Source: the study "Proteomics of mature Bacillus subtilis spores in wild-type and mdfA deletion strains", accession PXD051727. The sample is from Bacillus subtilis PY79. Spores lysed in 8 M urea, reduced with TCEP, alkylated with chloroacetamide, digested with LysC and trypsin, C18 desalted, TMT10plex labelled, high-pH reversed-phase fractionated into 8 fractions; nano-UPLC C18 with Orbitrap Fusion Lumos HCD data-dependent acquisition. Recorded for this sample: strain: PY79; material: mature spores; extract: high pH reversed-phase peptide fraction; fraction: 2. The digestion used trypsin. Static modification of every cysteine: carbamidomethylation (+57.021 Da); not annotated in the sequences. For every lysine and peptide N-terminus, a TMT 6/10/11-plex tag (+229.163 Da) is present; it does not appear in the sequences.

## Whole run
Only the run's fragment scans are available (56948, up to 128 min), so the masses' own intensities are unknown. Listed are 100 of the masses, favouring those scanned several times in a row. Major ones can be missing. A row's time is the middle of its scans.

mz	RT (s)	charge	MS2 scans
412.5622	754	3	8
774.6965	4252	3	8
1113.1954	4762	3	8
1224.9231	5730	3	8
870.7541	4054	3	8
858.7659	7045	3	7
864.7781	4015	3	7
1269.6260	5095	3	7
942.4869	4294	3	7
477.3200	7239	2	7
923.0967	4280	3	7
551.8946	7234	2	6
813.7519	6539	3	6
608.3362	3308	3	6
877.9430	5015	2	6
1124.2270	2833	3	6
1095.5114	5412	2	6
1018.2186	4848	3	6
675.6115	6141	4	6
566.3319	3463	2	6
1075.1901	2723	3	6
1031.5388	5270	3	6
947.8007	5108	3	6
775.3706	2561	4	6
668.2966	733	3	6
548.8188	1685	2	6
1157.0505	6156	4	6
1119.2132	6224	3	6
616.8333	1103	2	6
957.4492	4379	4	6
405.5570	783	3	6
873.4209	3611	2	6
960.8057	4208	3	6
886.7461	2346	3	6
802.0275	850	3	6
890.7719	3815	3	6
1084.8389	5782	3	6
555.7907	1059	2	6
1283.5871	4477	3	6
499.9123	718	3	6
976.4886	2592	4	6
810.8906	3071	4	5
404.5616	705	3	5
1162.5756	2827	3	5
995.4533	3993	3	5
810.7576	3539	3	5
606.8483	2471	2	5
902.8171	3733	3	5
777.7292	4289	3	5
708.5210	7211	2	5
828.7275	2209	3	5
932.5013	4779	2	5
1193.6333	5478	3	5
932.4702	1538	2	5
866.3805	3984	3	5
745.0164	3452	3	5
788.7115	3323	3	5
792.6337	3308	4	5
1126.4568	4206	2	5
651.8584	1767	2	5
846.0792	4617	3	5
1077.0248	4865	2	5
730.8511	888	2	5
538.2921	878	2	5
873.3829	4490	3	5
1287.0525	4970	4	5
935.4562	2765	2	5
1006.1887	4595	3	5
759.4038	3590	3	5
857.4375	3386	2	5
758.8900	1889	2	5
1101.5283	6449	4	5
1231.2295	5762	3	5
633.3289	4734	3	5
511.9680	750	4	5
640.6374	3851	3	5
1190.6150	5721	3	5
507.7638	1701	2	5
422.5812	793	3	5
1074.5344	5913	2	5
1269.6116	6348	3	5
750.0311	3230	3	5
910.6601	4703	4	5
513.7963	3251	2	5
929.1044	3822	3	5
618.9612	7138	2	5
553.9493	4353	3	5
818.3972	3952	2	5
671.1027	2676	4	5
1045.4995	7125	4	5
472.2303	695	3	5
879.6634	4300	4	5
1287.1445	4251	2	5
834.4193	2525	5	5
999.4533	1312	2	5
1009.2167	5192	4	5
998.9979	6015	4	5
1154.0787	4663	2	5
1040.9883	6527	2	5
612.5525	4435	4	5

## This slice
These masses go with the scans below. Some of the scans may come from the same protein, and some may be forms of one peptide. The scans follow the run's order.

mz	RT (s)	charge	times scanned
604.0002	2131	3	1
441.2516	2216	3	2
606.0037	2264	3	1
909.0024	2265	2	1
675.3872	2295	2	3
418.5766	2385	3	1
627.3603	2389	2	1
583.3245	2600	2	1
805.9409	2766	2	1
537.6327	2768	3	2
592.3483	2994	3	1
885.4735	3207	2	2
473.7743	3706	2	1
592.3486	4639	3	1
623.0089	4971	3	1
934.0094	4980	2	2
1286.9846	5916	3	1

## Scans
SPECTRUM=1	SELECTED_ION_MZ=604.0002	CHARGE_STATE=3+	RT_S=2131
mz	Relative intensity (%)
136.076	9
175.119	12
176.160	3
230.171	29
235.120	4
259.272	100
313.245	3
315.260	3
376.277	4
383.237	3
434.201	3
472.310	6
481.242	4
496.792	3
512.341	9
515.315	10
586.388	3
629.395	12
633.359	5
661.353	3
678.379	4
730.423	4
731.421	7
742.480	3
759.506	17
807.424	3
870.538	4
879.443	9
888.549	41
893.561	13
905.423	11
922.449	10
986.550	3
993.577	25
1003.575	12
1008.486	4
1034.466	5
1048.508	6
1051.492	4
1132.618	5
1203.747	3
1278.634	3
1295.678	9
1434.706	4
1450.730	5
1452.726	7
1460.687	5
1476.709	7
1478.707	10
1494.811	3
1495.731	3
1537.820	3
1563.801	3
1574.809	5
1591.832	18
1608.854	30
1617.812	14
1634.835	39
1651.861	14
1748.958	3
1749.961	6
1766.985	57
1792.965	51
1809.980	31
Explained peaks: 175.119 [y1 +R]; 759.506 [y4 +INK]; 888.549 [y5 +E]; 1278.634 [b9]; 629.395 [y3-NH3]; 742.480 [y4-NH3]; 870.538 [y5-H2O]; 136.076 [imm(Y)]; 230.171 [intact tag]
Peptide: GTYAHYEINKR
Confidence in the match: weak, 55%
Lower-ranked matches: something else (weak, 45%)
From: Transcriptional regulator (SC09_Contig17orf00458, A0A0D1KX17), if the peptide is right

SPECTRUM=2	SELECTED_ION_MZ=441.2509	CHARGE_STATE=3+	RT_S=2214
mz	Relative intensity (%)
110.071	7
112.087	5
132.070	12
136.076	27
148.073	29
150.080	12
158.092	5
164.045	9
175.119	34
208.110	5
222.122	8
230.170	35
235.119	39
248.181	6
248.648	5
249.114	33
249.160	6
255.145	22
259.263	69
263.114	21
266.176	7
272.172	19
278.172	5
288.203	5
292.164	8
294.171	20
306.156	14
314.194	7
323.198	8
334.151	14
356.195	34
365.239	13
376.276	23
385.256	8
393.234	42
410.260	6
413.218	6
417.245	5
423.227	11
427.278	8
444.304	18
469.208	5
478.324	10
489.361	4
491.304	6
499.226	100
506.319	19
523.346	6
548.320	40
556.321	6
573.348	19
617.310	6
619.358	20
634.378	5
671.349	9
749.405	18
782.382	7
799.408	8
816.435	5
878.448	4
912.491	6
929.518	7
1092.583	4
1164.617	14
Explained peaks: 175.119 [y1 +R]; 444.304 [y3 +LR]; 573.348 [y4 +E]; 816.435 [y6 +QD]; 929.518 [y7 +I]; 393.234 [b1 +Y]; 506.319 [b2 +I]; 634.378 [b3 +Q]; 749.405 [b4 +D]; 878.448 [b5 +E]; 158.092 [y1-NH3]; 314.194 [y2-NH3]; 427.278 [y3-NH3]; 556.321 [y4-NH3]; 278.172 [y4-H2O^2+]; 671.349 [y5-NH3]; 799.408 [y6-NH3]; 912.491 [y7-NH3]; 365.239 [a1]; 478.324 [a2]; 112.087 [imm(R-NH3)]; 136.076 [imm(Y)]; 230.170 [intact tag]
Peptide: YIQDELRR
Confidence in the match: very strong, 99%
Lower-ranked matches: none close
From: Germination-specific N-acetylmuramoyl-L-alanine amidase (cwlD, P50864)

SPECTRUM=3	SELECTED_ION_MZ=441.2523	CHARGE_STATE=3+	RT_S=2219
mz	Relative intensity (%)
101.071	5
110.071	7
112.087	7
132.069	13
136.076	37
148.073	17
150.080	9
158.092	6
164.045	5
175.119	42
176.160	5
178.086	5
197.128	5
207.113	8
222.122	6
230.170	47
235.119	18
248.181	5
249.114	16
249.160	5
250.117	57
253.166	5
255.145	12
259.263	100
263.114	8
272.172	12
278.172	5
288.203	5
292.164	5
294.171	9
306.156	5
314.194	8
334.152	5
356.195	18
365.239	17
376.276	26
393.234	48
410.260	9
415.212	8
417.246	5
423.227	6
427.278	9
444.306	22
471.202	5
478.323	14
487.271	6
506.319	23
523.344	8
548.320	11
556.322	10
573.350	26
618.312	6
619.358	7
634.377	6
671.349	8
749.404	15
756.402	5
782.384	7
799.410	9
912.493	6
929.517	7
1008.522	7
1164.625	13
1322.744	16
Same precursor as scan 2 and at about the same time. Shared peaks include that scan's b1, b2, b3, b4, y1, y3, y4 and y7.
Explained peaks: 175.119 [y1 +R]; 444.306 [y3 +LR]; 573.350 [y4 +E]; 929.517 [y7 +IQD]; 393.234 [b1 +Y]; 506.319 [b2 +I]; 634.377 [b3 +Q]; 749.404 [b4 +D]; 158.092 [y1-NH3]; 314.194 [y2-NH3]; 427.278 [y3-NH3]; 556.322 [y4-NH3]; 278.172 [y4-H2O^2+]; 671.349 [y5-NH3]; 799.410 [y6-NH3]; 912.493 [y7-NH3]; 365.239 [a1]; 478.323 [a2]; 101.071 [imm(Q)]; 112.087 [imm(R-NH3)]; 136.076 [imm(Y)]; 230.170 [intact tag]
Peptide: YIQDELRR
Confidence in the match: very strong, 99%
Lower-ranked matches: none close
From: Germination-specific N-acetylmuramoyl-L-alanine amidase (cwlD, P50864)

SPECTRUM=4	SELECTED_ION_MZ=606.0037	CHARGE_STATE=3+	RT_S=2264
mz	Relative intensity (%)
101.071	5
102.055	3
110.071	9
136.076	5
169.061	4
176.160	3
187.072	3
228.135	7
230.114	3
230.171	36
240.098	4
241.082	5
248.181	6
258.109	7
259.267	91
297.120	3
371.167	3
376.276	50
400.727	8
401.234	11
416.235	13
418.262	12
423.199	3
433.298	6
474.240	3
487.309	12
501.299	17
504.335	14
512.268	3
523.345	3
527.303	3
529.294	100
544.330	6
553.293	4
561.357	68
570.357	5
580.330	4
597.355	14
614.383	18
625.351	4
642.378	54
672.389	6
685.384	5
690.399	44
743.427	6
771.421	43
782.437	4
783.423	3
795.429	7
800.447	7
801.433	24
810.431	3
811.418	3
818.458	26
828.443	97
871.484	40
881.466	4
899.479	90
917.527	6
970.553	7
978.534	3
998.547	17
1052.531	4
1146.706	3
Explained peaks: 376.276 [y1 +K]; 504.335 [y2 +Q]; 561.357 [y3 +G]; 690.399 [y4 +E]; 818.458 [y5 +Q]; 917.527 [y6 +V]; 401.234 [b2 +GN]; 529.294 [b3 +Q]; 642.378 [b4 +I]; 771.421 [b5 +E]; 828.443 [b6 +G]; 899.479 [b7 +A]; 998.547 [b8 +V]; 487.309 [y2-NH3]; 544.330 [y3-NH3]; 672.389 [y4-H2O]; 800.447 [y5-H2O]; 801.433 [y5-NH3]; 400.727 [y5-H2O^2+]; 970.553 [y7-H2O]; 512.268 [b3-NH3]; 625.351 [b4-NH3]; 810.431 [b6-H2O]; 811.418 [b6-NH3]; 881.466 [b7-H2O]; 501.299 [a3]; 614.383 [a4]; 743.427 [a5]; 871.484 [a7]; 169.061 [int. EG-H2O]; 187.072 [int. EG]; 228.135 [int. VQ]; 230.114 [int. QE-CO]; 240.098 [int. QE-H2O]; 258.109 [int. QE]; 101.071 [imm(Q)]; 102.055 [imm(E)]; 230.171 [intact tag]
Peptide: GNQIEGAVQEGQK
Confidence in the match: very strong, 99%
Lower-ranked matches: none close
From: Orotate phosphoribosyltransferase (pyrE, P25972)

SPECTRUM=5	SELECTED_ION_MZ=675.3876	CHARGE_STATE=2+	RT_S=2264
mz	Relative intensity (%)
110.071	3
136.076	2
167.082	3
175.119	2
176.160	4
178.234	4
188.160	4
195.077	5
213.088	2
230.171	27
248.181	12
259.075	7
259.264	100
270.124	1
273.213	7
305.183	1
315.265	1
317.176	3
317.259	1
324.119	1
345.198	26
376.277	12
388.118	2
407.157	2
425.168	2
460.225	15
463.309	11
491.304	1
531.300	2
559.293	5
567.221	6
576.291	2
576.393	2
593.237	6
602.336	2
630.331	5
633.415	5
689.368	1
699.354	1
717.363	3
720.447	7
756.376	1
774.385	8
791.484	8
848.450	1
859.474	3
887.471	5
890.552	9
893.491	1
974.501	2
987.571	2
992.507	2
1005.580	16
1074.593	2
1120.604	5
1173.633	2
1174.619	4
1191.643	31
Explained peaks: 376.277 [y1 +K]; 463.309 [y2 +S]; 576.393 [y3 +I]; 633.415 [y4 +G]; 720.447 [y5 +S]; 791.484 [y6 +A]; 890.552 [y7 +V]; 1005.580 [y8 +D]; 345.198 [b1 +N[+0.9840]]; 460.225 [b2 +D]; 559.293 [b3 +V]; 630.331 [b4 +A]; 717.363 [b5 +S]; 774.385 [b6 +G]; 887.471 [b7 +I]; 974.501 [b8 +S]; 987.571 [y8-H2O]; 699.354 [b5-H2O]; 756.376 [b6-H2O]; 531.300 [a3]; 602.336 [a4]; 689.368 [a5]; 859.474 [a7]; 230.171 [intact tag]
Peptide: N[+0.9840]DVASGISK
Confidence in the match: very strong, 99%
Lower-ranked matches: none close
From: Orotate phosphoribosyltransferase (pyrE, P25972)

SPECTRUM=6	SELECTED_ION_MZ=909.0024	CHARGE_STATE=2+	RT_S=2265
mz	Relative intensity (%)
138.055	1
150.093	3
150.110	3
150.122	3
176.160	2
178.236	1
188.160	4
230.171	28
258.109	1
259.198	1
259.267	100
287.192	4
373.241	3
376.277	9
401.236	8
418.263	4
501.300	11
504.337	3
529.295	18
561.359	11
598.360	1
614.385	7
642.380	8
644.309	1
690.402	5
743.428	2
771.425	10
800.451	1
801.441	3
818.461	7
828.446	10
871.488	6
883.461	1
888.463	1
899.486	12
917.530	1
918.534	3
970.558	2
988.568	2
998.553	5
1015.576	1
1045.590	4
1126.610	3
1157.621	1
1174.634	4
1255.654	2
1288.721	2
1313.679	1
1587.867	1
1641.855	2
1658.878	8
Explained peaks: 376.277 [y1 +K]; 504.337 [y2 +Q]; 561.359 [y3 +G]; 690.402 [y4 +E]; 818.461 [y5 +Q]; 917.530 [y6 +V]; 988.568 [y7 +A]; 1045.590 [y8 +G]; 1174.634 [y9 +E]; 287.192 [b1 +G]; 401.236 [b2 +N]; 529.295 [b3 +Q]; 642.380 [b4 +I]; 771.425 [b5 +E]; 828.446 [b6 +G]; 899.486 [b7 +A]; 998.553 [b8 +V]; 1126.610 [b9 +Q]; 1255.654 [b10 +E]; 800.451 [y5-H2O]; 801.441 [y5-NH3]; 970.558 [y7-H2O]; 259.198 [a1]; 373.241 [a2]; 501.300 [a3]; 614.385 [a4]; 743.428 [a5]; 871.488 [a7]; 258.109 [int. QE]; 230.171 [intact tag]; 918.534 [y6 M+1]
Peptide: GNQIEGAVQEGQK selected as M+1
Confidence in the match: very strong, 99%
Lower-ranked matches: none close
From: Orotate phosphoribosyltransferase (pyrE, P25972)

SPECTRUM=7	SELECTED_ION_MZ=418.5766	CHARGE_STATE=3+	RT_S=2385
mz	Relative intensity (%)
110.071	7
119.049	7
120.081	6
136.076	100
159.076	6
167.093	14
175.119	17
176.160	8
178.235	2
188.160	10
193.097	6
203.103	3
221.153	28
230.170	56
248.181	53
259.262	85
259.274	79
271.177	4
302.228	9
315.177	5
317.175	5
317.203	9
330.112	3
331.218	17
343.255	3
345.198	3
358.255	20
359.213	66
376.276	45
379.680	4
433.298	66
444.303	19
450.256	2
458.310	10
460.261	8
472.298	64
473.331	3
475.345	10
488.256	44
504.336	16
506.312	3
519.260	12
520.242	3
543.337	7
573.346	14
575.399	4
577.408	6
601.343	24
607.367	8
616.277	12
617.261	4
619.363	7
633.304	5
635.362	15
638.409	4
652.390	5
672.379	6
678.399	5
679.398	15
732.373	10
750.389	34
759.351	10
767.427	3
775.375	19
Explained peaks: 376.276 [y1 +K]; 433.298 [y2 +G]; 504.336 [y3 +A]; 619.363 [y4 +D]; 359.213 [b1 +E]; 472.298 [b2 +L]; 635.362 [b3 +Y]; 750.389 [b4 +D]; 732.373 [b4-H2O]; 331.218 [a1]; 444.303 [a2]; 607.367 [a3]; 136.076 [imm(Y)]; 230.170 [intact tag]
Peptide: ELYDAGK
Confidence in the match: very strong, 99%
Lower-ranked matches: none close
From: Aldo-keto reductase YhdN (yhdN, P80874)

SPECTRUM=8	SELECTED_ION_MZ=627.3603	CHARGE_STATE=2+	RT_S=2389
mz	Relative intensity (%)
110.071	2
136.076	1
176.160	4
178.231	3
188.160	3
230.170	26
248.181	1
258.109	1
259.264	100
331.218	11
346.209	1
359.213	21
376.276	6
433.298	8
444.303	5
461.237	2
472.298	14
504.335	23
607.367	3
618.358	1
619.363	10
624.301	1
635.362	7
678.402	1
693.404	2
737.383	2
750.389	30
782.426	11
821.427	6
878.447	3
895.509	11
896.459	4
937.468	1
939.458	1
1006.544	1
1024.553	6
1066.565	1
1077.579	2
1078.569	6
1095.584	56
Same neutral mass as scan 7, at another charge and at about the same time. Recurring here: that scan's b1, b2, b3, b4, y1, y2, y3 and y4.
Explained peaks: 376.276 [y1 +K]; 433.298 [y2 +G]; 504.335 [y3 +A]; 619.363 [y4 +D]; 782.426 [y5 +Y]; 895.509 [y6 +L]; 359.213 [b1 +E]; 472.298 [b2 +L]; 635.362 [b3 +Y]; 750.389 [b4 +D]; 821.427 [b5 +A]; 878.447 [b6 +G]; 331.218 [a1]; 444.303 [a2]; 607.367 [a3]; 618.358 [p-H2O^2+]; 136.076 [imm(Y)]; 230.170 [intact tag]
Peptide: ELYDAGK
Confidence in the match: very strong, 99%
Lower-ranked matches: none close
From: Aldo-keto reductase YhdN (yhdN, P80874)

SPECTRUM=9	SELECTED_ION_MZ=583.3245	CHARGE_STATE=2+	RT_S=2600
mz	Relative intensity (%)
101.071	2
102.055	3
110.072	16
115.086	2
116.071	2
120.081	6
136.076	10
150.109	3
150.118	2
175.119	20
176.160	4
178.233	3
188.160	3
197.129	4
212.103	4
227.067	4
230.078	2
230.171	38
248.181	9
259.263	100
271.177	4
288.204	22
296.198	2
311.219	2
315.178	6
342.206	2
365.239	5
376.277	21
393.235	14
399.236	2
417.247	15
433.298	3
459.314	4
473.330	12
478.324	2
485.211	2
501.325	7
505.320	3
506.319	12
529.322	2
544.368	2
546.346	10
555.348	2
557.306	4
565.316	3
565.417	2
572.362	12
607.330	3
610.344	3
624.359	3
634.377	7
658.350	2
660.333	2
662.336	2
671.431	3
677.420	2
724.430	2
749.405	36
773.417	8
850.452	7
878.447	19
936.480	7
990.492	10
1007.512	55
Relative to scan 2, the neutral mass is about 156.10 Da lighter. The peaks in common include that scan's b1, b2, b3, b4, b5 and y1. Moved by the same mass: scan 2's y3 to 288.204 (y2 here), y4 to 417.247 (y3 here), y6 to 660.333 (y5 here), y7 to 773.417 (y6 here).
Explained peaks: 175.119 [y1 +R]; 288.204 [y2 +L]; 417.247 [y3 +E]; 660.333 [y5 +QD]; 773.417 [y6 +I]; 393.235 [b1 +Y]; 506.319 [b2 +I]; 634.377 [b3 +Q]; 749.405 [b4 +D]; 878.447 [b5 +E]; 271.177 [y2-NH3]; 399.236 [y3-H2O]; 365.239 [a1]; 478.324 [a2]; 850.452 [a5]; 101.071 [imm(Q)]; 102.055 [imm(E)]; 136.076 [imm(Y)]; 230.171 [intact tag]
Peptide: YIQDELR
Confidence in the match: very strong, 99%
Lower-ranked matches: none close
From: Germination-specific N-acetylmuramoyl-L-alanine amidase (cwlD, P50864)
Probably mixed in: IGTAVQECTPEGVR, charge 3, m/z 582.64; its peaks: 501.325 [b3]; 557.306 [y5]; 572.362 [b4]; 658.350 [y6]; 671.431 [b5]

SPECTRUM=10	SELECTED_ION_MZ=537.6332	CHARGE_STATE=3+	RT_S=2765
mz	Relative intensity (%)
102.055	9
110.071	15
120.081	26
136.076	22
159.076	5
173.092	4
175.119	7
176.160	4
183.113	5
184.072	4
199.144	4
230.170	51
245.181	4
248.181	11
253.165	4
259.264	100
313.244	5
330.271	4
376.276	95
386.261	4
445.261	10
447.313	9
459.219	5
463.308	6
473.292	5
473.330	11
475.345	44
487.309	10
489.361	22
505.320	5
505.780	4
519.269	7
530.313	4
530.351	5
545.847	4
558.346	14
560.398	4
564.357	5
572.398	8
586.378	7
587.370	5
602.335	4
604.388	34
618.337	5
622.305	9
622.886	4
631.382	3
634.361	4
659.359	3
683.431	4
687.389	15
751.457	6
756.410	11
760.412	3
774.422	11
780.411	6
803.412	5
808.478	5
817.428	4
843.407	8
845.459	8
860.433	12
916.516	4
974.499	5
Explained peaks: 376.276 [y1 +K]; 489.361 [y2 +I]; 245.181 [y2^2+]; 445.261 [b2 +TN]; 558.346 [b3 +L]; 687.389 [b4 +E]; 774.422 [b5 +S]; 845.459 [b6 +A]; 974.499 [b7 +E]; 572.398 [y3-CH4SO]; 756.410 [b5-H2O]; 530.351 [a3]; 102.055 [imm(E)]; 230.170 [intact tag]
Peptide: TNLESAEM[+15.9949]IK selected as M+1
Confidence in the match: very strong, 99%
Lower-ranked matches: none close
From: UDP-glucose 6-dehydrogenase TuaD (tuaD, O32271)

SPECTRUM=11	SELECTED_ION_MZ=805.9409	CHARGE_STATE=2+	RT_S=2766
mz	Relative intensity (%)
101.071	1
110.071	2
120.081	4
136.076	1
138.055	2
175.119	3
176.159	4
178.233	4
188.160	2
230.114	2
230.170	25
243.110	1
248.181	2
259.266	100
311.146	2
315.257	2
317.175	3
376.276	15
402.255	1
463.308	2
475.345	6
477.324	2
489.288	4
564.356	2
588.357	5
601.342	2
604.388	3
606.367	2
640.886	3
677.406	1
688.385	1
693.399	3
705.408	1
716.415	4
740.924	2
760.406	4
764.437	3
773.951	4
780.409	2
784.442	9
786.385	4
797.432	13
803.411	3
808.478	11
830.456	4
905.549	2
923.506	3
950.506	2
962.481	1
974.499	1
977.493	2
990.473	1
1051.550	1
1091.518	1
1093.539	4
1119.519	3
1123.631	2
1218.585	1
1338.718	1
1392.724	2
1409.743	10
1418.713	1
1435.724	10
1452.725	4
Explained peaks: none made
Peptide: no reliable match

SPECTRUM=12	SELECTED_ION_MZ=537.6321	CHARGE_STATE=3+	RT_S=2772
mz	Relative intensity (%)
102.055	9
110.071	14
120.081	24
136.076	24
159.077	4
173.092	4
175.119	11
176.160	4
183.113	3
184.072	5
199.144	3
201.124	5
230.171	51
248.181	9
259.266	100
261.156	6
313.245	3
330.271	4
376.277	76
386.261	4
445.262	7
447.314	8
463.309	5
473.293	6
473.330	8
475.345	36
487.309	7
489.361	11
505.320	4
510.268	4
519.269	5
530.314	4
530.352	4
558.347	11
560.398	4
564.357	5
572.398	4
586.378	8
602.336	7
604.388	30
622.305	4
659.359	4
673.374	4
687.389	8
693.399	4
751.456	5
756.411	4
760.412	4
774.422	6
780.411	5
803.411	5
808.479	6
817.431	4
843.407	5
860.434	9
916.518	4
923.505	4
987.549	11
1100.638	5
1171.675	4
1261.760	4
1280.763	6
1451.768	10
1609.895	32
Explained peaks: 376.277 [y1 +K]; 489.361 [y2 +I]; 923.505 [y6]; 445.262 [b2 +TN]; 558.347 [b3 +L]; 687.389 [b4 +E]; 774.422 [b5 +S]; 572.398 [y3-CH4SO]; 756.411 [b5-H2O]; 530.352 [a3]; 1609.895 [p]; 102.055 [imm(E)]; 230.171 [intact tag]
Peptide: TNLESAEM[+15.9949]IK selected as M+1
Confidence in the match: very strong, 99%
Lower-ranked matches: none close
From: UDP-glucose 6-dehydrogenase TuaD (tuaD, O32271)

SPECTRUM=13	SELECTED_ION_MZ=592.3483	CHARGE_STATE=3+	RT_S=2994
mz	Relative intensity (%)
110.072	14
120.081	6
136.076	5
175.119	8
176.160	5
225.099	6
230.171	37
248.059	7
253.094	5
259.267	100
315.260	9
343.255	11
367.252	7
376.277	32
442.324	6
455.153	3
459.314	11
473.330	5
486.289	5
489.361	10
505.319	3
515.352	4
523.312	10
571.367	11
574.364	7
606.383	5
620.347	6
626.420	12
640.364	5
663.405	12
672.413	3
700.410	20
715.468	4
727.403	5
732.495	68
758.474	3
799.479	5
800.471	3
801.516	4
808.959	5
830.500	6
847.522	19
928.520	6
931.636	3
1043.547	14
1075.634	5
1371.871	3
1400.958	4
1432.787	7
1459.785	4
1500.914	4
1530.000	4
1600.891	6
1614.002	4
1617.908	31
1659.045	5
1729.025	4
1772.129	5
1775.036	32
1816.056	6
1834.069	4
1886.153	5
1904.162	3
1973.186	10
Explained peaks: 175.119 [y1 +R]; 732.495 [y4 +SLK]; 847.522 [y5 +N[+0.9840]]; 1075.634 [y7 +VE]; 1432.787 [y10 +VEE]; 343.255 [b1 +I]; 442.324 [b2 +V]; 571.367 [b3 +E]; 700.410 [b4 +E]; 799.479 [b5 +V]; 928.520 [b6 +E]; 1043.547 [b7 +N[+0.9840]]; 515.352 [y2-NH3]; 715.468 [y4-NH3]; 830.500 [y5-NH3]; 315.260 [a1]; 672.413 [a4]; 1775.036 [p]; 230.171 [intact tag]
Peptide: IVEEVEN[+0.9840]SLKR
Confidence in the match: very strong, 99%
Lower-ranked matches: none close
From: Aldo-keto reductase YhdN (yhdN, P80874)

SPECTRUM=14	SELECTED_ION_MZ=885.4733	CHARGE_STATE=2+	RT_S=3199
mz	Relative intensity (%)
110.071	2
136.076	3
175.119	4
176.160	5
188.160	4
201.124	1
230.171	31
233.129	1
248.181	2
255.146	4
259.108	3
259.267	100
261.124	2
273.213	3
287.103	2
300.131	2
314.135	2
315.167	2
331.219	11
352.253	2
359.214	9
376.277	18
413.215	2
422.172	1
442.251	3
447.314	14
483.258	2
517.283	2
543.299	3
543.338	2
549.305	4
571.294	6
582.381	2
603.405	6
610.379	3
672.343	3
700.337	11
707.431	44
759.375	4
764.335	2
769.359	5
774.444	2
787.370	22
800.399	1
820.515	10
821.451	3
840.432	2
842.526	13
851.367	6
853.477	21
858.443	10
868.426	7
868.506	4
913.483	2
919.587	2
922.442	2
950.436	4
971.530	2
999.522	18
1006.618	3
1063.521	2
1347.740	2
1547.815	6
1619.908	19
Explained peaks: 376.277 [y1 +K]; 447.314 [y2 +A]; 610.379 [y3 +Y]; 707.431 [y4 +P]; 820.515 [y5 +L]; 919.587 [y6 +V]; 1006.618 [y7 +S]; 359.214 [b1 +E]; 764.335 [b4 +M[+15.9949]EE]; 851.367 [b5 +S]; 950.436 [b6 +V]; 1063.521 [b7 +L]; 1347.740 [y10-CH4SO]; 442.251 [b2-CH4SO]; 571.294 [b3-CH4SO]; 700.337 [b4-CH4SO]; 787.370 [b5-CH4SO]; 999.522 [b7-CH4SO]; 331.219 [a1]; 922.442 [a6]; 853.477 [p-CH4SO^2+]; 136.076 [imm(Y)]; 230.171 [intact tag]
Peptide: EM[+15.9949]EESVLPYAK
Confidence in the match: very strong, 99%
Lower-ranked matches: none close
From: Aldo-keto reductase YhdN (yhdN, P80874)

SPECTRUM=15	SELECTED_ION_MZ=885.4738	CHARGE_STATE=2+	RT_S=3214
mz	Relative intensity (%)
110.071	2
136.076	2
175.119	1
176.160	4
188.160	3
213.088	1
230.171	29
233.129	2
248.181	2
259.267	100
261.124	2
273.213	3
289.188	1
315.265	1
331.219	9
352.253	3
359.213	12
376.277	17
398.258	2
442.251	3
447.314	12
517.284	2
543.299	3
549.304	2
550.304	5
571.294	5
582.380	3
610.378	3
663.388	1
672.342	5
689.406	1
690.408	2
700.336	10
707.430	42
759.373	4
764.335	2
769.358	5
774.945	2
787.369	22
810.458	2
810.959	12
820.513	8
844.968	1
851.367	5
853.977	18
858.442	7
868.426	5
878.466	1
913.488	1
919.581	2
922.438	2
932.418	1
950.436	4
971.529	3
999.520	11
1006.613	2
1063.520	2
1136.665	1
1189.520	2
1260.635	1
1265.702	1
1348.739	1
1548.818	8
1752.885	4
The same precursor as scan 14 and at about the same time. Shared peaks include scan 14's b7, y1, y2, y3, y4, y5, y6 and y7.
Explained peaks: 376.277 [y1 +K]; 447.314 [y2 +A]; 610.378 [y3 +Y]; 707.430 [y4 +P]; 820.513 [y5 +L]; 919.581 [y6 +V]; 1006.613 [y7 +S]; 359.213 [b1 +E]; 764.335 [b4 +M[+15.9949]EE]; 851.367 [b5 +S]; 950.436 [b6 +V]; 1063.520 [b7 +L]; 690.408 [y4-NH3]; 442.251 [b2-CH4SO]; 571.294 [b3-CH4SO]; 700.336 [b4-CH4SO]; 787.369 [b5-CH4SO]; 932.418 [b6-H2O]; 999.520 [b7-CH4SO]; 331.219 [a1]; 922.438 [a6]; 136.076 [imm(Y)]; 230.171 [intact tag]
Peptide: EM[+15.9949]EESVLPYAK
Confidence in the match: very strong, 99%
Lower-ranked matches: none close
From: Aldo-keto reductase YhdN (yhdN, P80874)

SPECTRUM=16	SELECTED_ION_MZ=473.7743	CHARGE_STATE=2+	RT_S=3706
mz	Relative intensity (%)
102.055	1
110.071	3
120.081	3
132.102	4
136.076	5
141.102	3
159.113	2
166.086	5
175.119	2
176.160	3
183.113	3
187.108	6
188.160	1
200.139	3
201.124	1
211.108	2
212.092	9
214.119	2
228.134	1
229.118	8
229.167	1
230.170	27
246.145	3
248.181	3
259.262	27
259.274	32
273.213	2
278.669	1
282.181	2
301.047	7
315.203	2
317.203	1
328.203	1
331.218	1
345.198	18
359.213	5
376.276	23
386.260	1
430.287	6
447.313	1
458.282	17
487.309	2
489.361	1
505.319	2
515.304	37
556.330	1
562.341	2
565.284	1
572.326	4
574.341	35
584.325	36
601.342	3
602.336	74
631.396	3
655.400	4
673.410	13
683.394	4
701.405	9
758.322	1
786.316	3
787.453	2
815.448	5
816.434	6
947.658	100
Explained peaks: 132.102 [y1 +L]; 246.145 [y2 +N]; 345.198 [b1 +D]; 458.282 [b2 +L]; 515.304 [b3 +G]; 602.336 [b4 +S]; 701.405 [b5 +V]; 815.448 [b6 +N]; 228.134 [y2-H2O]; 229.118 [y2-NH3]; 584.325 [b4-H2O]; 683.394 [b5-H2O]; 317.203 [a1]; 430.287 [a2]; 487.309 [a3]; 574.341 [a4]; 673.410 [a5]; 787.453 [a6]; 230.170 [intact tag]
Peptide: DLGSVNL
Confidence in the match: very strong, 99%
Lower-ranked matches: none close
From: UDP-glucose 6-dehydrogenase TuaD (tuaD, O32271)

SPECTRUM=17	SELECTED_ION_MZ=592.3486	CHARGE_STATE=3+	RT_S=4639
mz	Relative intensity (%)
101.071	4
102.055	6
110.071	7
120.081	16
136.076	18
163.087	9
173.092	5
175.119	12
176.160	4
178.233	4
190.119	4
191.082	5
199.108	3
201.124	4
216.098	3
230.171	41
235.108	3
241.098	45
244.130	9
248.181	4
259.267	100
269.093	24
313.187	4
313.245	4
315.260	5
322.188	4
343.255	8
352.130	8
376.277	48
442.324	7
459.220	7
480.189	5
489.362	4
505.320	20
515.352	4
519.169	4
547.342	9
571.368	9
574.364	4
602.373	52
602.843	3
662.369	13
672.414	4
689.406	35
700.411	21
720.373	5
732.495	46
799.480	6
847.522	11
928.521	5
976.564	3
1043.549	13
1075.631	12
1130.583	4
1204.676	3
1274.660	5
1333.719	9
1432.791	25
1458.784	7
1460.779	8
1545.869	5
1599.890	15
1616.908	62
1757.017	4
The same precursor as scan 13, but 27 min later. Shared peaks include scan 13's b5, b6, b7, y1, y4, y5, y7 and y10.
Explained peaks: 175.119 [y1 +R]; 732.495 [y4 +SLK]; 847.522 [y5 +N[+0.9840]]; 976.564 [y6 +E]; 1075.631 [y7 +V]; 1204.676 [y8 +E]; 602.843 [y8^2+]; 1333.719 [y9 +E]; 1432.791 [y10 +V]; 343.255 [b1 +I]; 442.324 [b2 +V]; 571.368 [b3 +E]; 700.411 [b4 +E]; 799.480 [b5 +V]; 928.521 [b6 +E]; 1043.549 [b7 +N[+0.9840]]; 1130.583 [b8 +S]; 515.352 [y2-NH3]; 315.260 [a1]; 672.414 [a4]; 102.055 [imm(E)]; 230.171 [intact tag]
Peptide: IVEEVEN[+0.9840]SLKR
Confidence in the match: very strong, 99%
Lower-ranked matches: none close
From: Aldo-keto reductase YhdN (yhdN, P80874)

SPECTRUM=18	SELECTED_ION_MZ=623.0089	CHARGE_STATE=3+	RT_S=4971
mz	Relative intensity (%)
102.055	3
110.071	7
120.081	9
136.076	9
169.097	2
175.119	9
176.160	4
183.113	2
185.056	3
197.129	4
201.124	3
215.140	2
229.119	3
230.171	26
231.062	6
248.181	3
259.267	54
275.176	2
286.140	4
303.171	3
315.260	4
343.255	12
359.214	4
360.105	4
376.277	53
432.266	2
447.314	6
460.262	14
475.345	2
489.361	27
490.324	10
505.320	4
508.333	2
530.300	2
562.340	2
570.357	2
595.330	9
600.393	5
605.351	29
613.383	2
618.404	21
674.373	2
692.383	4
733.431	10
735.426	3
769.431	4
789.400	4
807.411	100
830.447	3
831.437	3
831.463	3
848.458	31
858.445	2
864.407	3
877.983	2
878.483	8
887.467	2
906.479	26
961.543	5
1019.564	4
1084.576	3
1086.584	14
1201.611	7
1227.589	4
Explained peaks: 376.277 [y1 +K]; 489.361 [y2 +L]; 618.404 [y3 +E]; 733.431 [y4 +D]; 848.458 [y5 +N[+0.9840]]; 961.543 [y6 +L]; 343.255 [b1 +I]; 490.324 [b2 +F]; 605.351 [b3 +N[+0.9840]]; 692.383 [b4 +S]; 807.411 [b5 +D]; 906.479 [b6 +V]; 1019.564 [b7 +L]; 600.393 [y3-H2O]; 830.447 [y5-H2O]; 831.437 [y5-NH3]; 674.373 [b4-H2O]; 789.400 [b5-H2O]; 315.260 [a1]; 878.483 [a6]; 201.124 [int. LN[+0.9840]-CO]; 229.119 [int. LN[+0.9840]]; 231.062 [int. N[+0.9840]D]; 360.105 [int. N[+0.9840]DE]; 102.055 [imm(E)]; 120.081 [imm(F)]; 230.171 [intact tag]
Peptide: IFN[+0.9840]SDVLN[+0.9840]DELK
Confidence in the match: very strong, 99%
Lower-ranked matches: none close
From: Uncharacterized protein YybI (yybI, P37495)

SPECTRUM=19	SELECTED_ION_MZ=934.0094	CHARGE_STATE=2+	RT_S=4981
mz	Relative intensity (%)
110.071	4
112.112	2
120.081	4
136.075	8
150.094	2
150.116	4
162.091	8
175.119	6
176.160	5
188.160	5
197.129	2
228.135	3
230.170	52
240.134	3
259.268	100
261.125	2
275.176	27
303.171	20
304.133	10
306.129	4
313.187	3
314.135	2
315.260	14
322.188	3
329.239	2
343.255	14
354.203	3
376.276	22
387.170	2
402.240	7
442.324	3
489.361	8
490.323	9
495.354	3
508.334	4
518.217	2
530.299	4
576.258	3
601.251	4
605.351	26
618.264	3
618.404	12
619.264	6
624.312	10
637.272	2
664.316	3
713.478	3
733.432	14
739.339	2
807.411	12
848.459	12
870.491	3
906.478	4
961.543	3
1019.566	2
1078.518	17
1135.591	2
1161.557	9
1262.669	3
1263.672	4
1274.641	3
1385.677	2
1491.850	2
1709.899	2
The same neutral mass as scan 18, at another charge and at about the same time. Shared peaks include scan 18's b6, b7, y1, y2, y3, y4, y5 and y6.
Explained peaks: 376.276 [y1 +K]; 489.361 [y2 +L]; 618.404 [y3 +E]; 733.432 [y4 +D]; 848.459 [y5 +N[+0.9840]]; 961.543 [y6 +L]; 1262.669 [y9 +SDV]; 343.255 [b1 +I]; 490.323 [b2 +F]; 605.351 [b3 +N[+0.9840]]; 807.411 [b5 +SD]; 906.478 [b6 +V]; 1019.566 [b7 +L]; 315.260 [a1]; 120.081 [imm(F)]; 230.170 [intact tag]; 1263.672 [y9 M+1]
Peptide: IFN[+0.9840]SDVLN[+0.9840]DELK
Confidence in the match: very strong, 99%
Lower-ranked matches: none close
From: Uncharacterized protein YybI (yybI, P37495)

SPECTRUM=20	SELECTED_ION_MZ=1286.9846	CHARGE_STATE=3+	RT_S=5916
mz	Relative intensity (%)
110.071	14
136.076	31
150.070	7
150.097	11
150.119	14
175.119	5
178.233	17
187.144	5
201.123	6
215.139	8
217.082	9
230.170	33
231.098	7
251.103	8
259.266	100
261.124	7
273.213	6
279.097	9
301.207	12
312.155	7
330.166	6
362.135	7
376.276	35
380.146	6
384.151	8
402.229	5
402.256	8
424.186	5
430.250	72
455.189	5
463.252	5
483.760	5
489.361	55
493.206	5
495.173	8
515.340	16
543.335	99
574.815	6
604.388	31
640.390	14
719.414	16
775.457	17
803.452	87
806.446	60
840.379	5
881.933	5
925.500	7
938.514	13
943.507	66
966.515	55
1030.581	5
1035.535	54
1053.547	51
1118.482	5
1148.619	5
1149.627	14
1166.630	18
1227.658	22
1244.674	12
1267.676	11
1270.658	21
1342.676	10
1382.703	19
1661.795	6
Explained peaks: 376.276 [y1 +K]; 489.361 [y2 +L]; 604.388 [y3 +D]; 719.414 [y4 +D]; 806.446 [y5 +S]; 943.507 [y6 +H]; 1227.658 [y9 +GNI]; 1342.676 [y10 +N[+0.9840]]; 301.207 [b1 +A]; 430.250 [b2 +E]; 543.335 [b3 +L]; 640.390 [b4 +P]; 803.452 [b5 +Y]; 966.515 [b6 +Y]; 1053.547 [b7 +S]; 1166.630 [b8 +L]; 1267.676 [b9 +T]; 1382.703 [b10 +D]; 925.500 [y6-H2O]; 463.252 [y6-H2O^2+]; 1035.535 [b7-H2O]; 1148.619 [b8-H2O]; 273.213 [a1]; 402.256 [a2]; 515.340 [a3]; 775.457 [a5]; 938.514 [a6]; 187.144 [int. LT-CO]; 201.123 [int. SL]; 215.139 [int. LT]; 217.082 [int. TD]; 231.098 [int. TE]; 251.103 [int. YS]; 261.124 [int. PY]; 279.097 [int. DY]; 312.155 [int. LTD-H2O]; 330.166 [int. LTD]; 362.135 [int. TDY-H2O]; 380.146 [int. TDY]; 424.186 [int. PYY]; 495.173 [int. TDYD]; 110.071 [imm(H)]; 136.076 [imm(Y)]; 230.170 [intact tag]
Peptide: AELPYYSLTDYDTLTEVALEN[+0.9840]GNIHSDDLK
Confidence in the match: moderate, 75%
Lower-ranked matches: AELPYYSLTDYDTLTEVALENGNIHSDDLK selected as M+1 (very weak, 10%)
From: Orotate phosphoribosyltransferase (pyrE, P25972)

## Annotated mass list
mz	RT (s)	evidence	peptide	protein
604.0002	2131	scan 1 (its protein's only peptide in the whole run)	GTYAHYEINKR (uncertain)	Transcriptional regulator (A0A0D1KX17), if the peptide is right (rests on one peptide)
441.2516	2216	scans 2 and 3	YIQDELRR	cwlD
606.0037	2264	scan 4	GNQIEGAVQEGQK	pyrE
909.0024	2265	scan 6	GNQIEGAVQEGQK selected as M+1	pyrE
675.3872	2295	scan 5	N[+0.9840]DVASGISK	pyrE
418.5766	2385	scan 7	ELYDAGK	yhdN
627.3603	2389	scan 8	ELYDAGK	yhdN
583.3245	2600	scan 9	YIQDELR	cwlD
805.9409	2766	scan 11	unlabelled	-
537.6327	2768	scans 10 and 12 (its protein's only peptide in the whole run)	TNLESAEM[+15.9949]IK selected as M+1	tuaD (rests on one peptide)
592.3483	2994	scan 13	IVEEVEN[+0.9840]SLKR	yhdN
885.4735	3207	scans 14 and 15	EM[+15.9949]EESVLPYAK	yhdN
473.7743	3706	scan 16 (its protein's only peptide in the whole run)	DLGSVNL	tuaD (rests on one peptide)
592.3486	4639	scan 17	IVEEVEN[+0.9840]SLKR	yhdN
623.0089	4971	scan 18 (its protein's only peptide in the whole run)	IFN[+0.9840]SDVLN[+0.9840]DELK	yybI (rests on one peptide)
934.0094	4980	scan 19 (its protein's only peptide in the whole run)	IFN[+0.9840]SDVLN[+0.9840]DELK	yybI (rests on one peptide)
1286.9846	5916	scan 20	AELPYYSLTDYDTLTEVALEN[+0.9840]GNIHSDDLK (uncertain)	pyrE

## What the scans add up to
- Scans 2, 3 and 9: 2 peptides of Germination-specific N-acetylmuramoyl-L-alanine amidase (cwlD, P50864). These scans cover residues 159-166 of its 237 residues.
- Scans 4, 5, 6 and 20: 3 peptides of Orotate phosphoribosyltransferase (pyrE, P25972). These scans cover residues 54-62, 109-121 and 170-199 of its 216 residues.
- Scans 7, 8, 13, 14, 15 and 17: 3 peptides of Aldo-keto reductase YhdN (yhdN, P80874). These scans cover residues 103-113, 142-148 and 184-194 of its 331 residues.
- Scans 10, 12 and 16: 2 peptides of UDP-glucose 6-dehydrogenase TuaD (tuaD, O32271). These scans cover residues 196-205 and 455-461 of its 461 residues.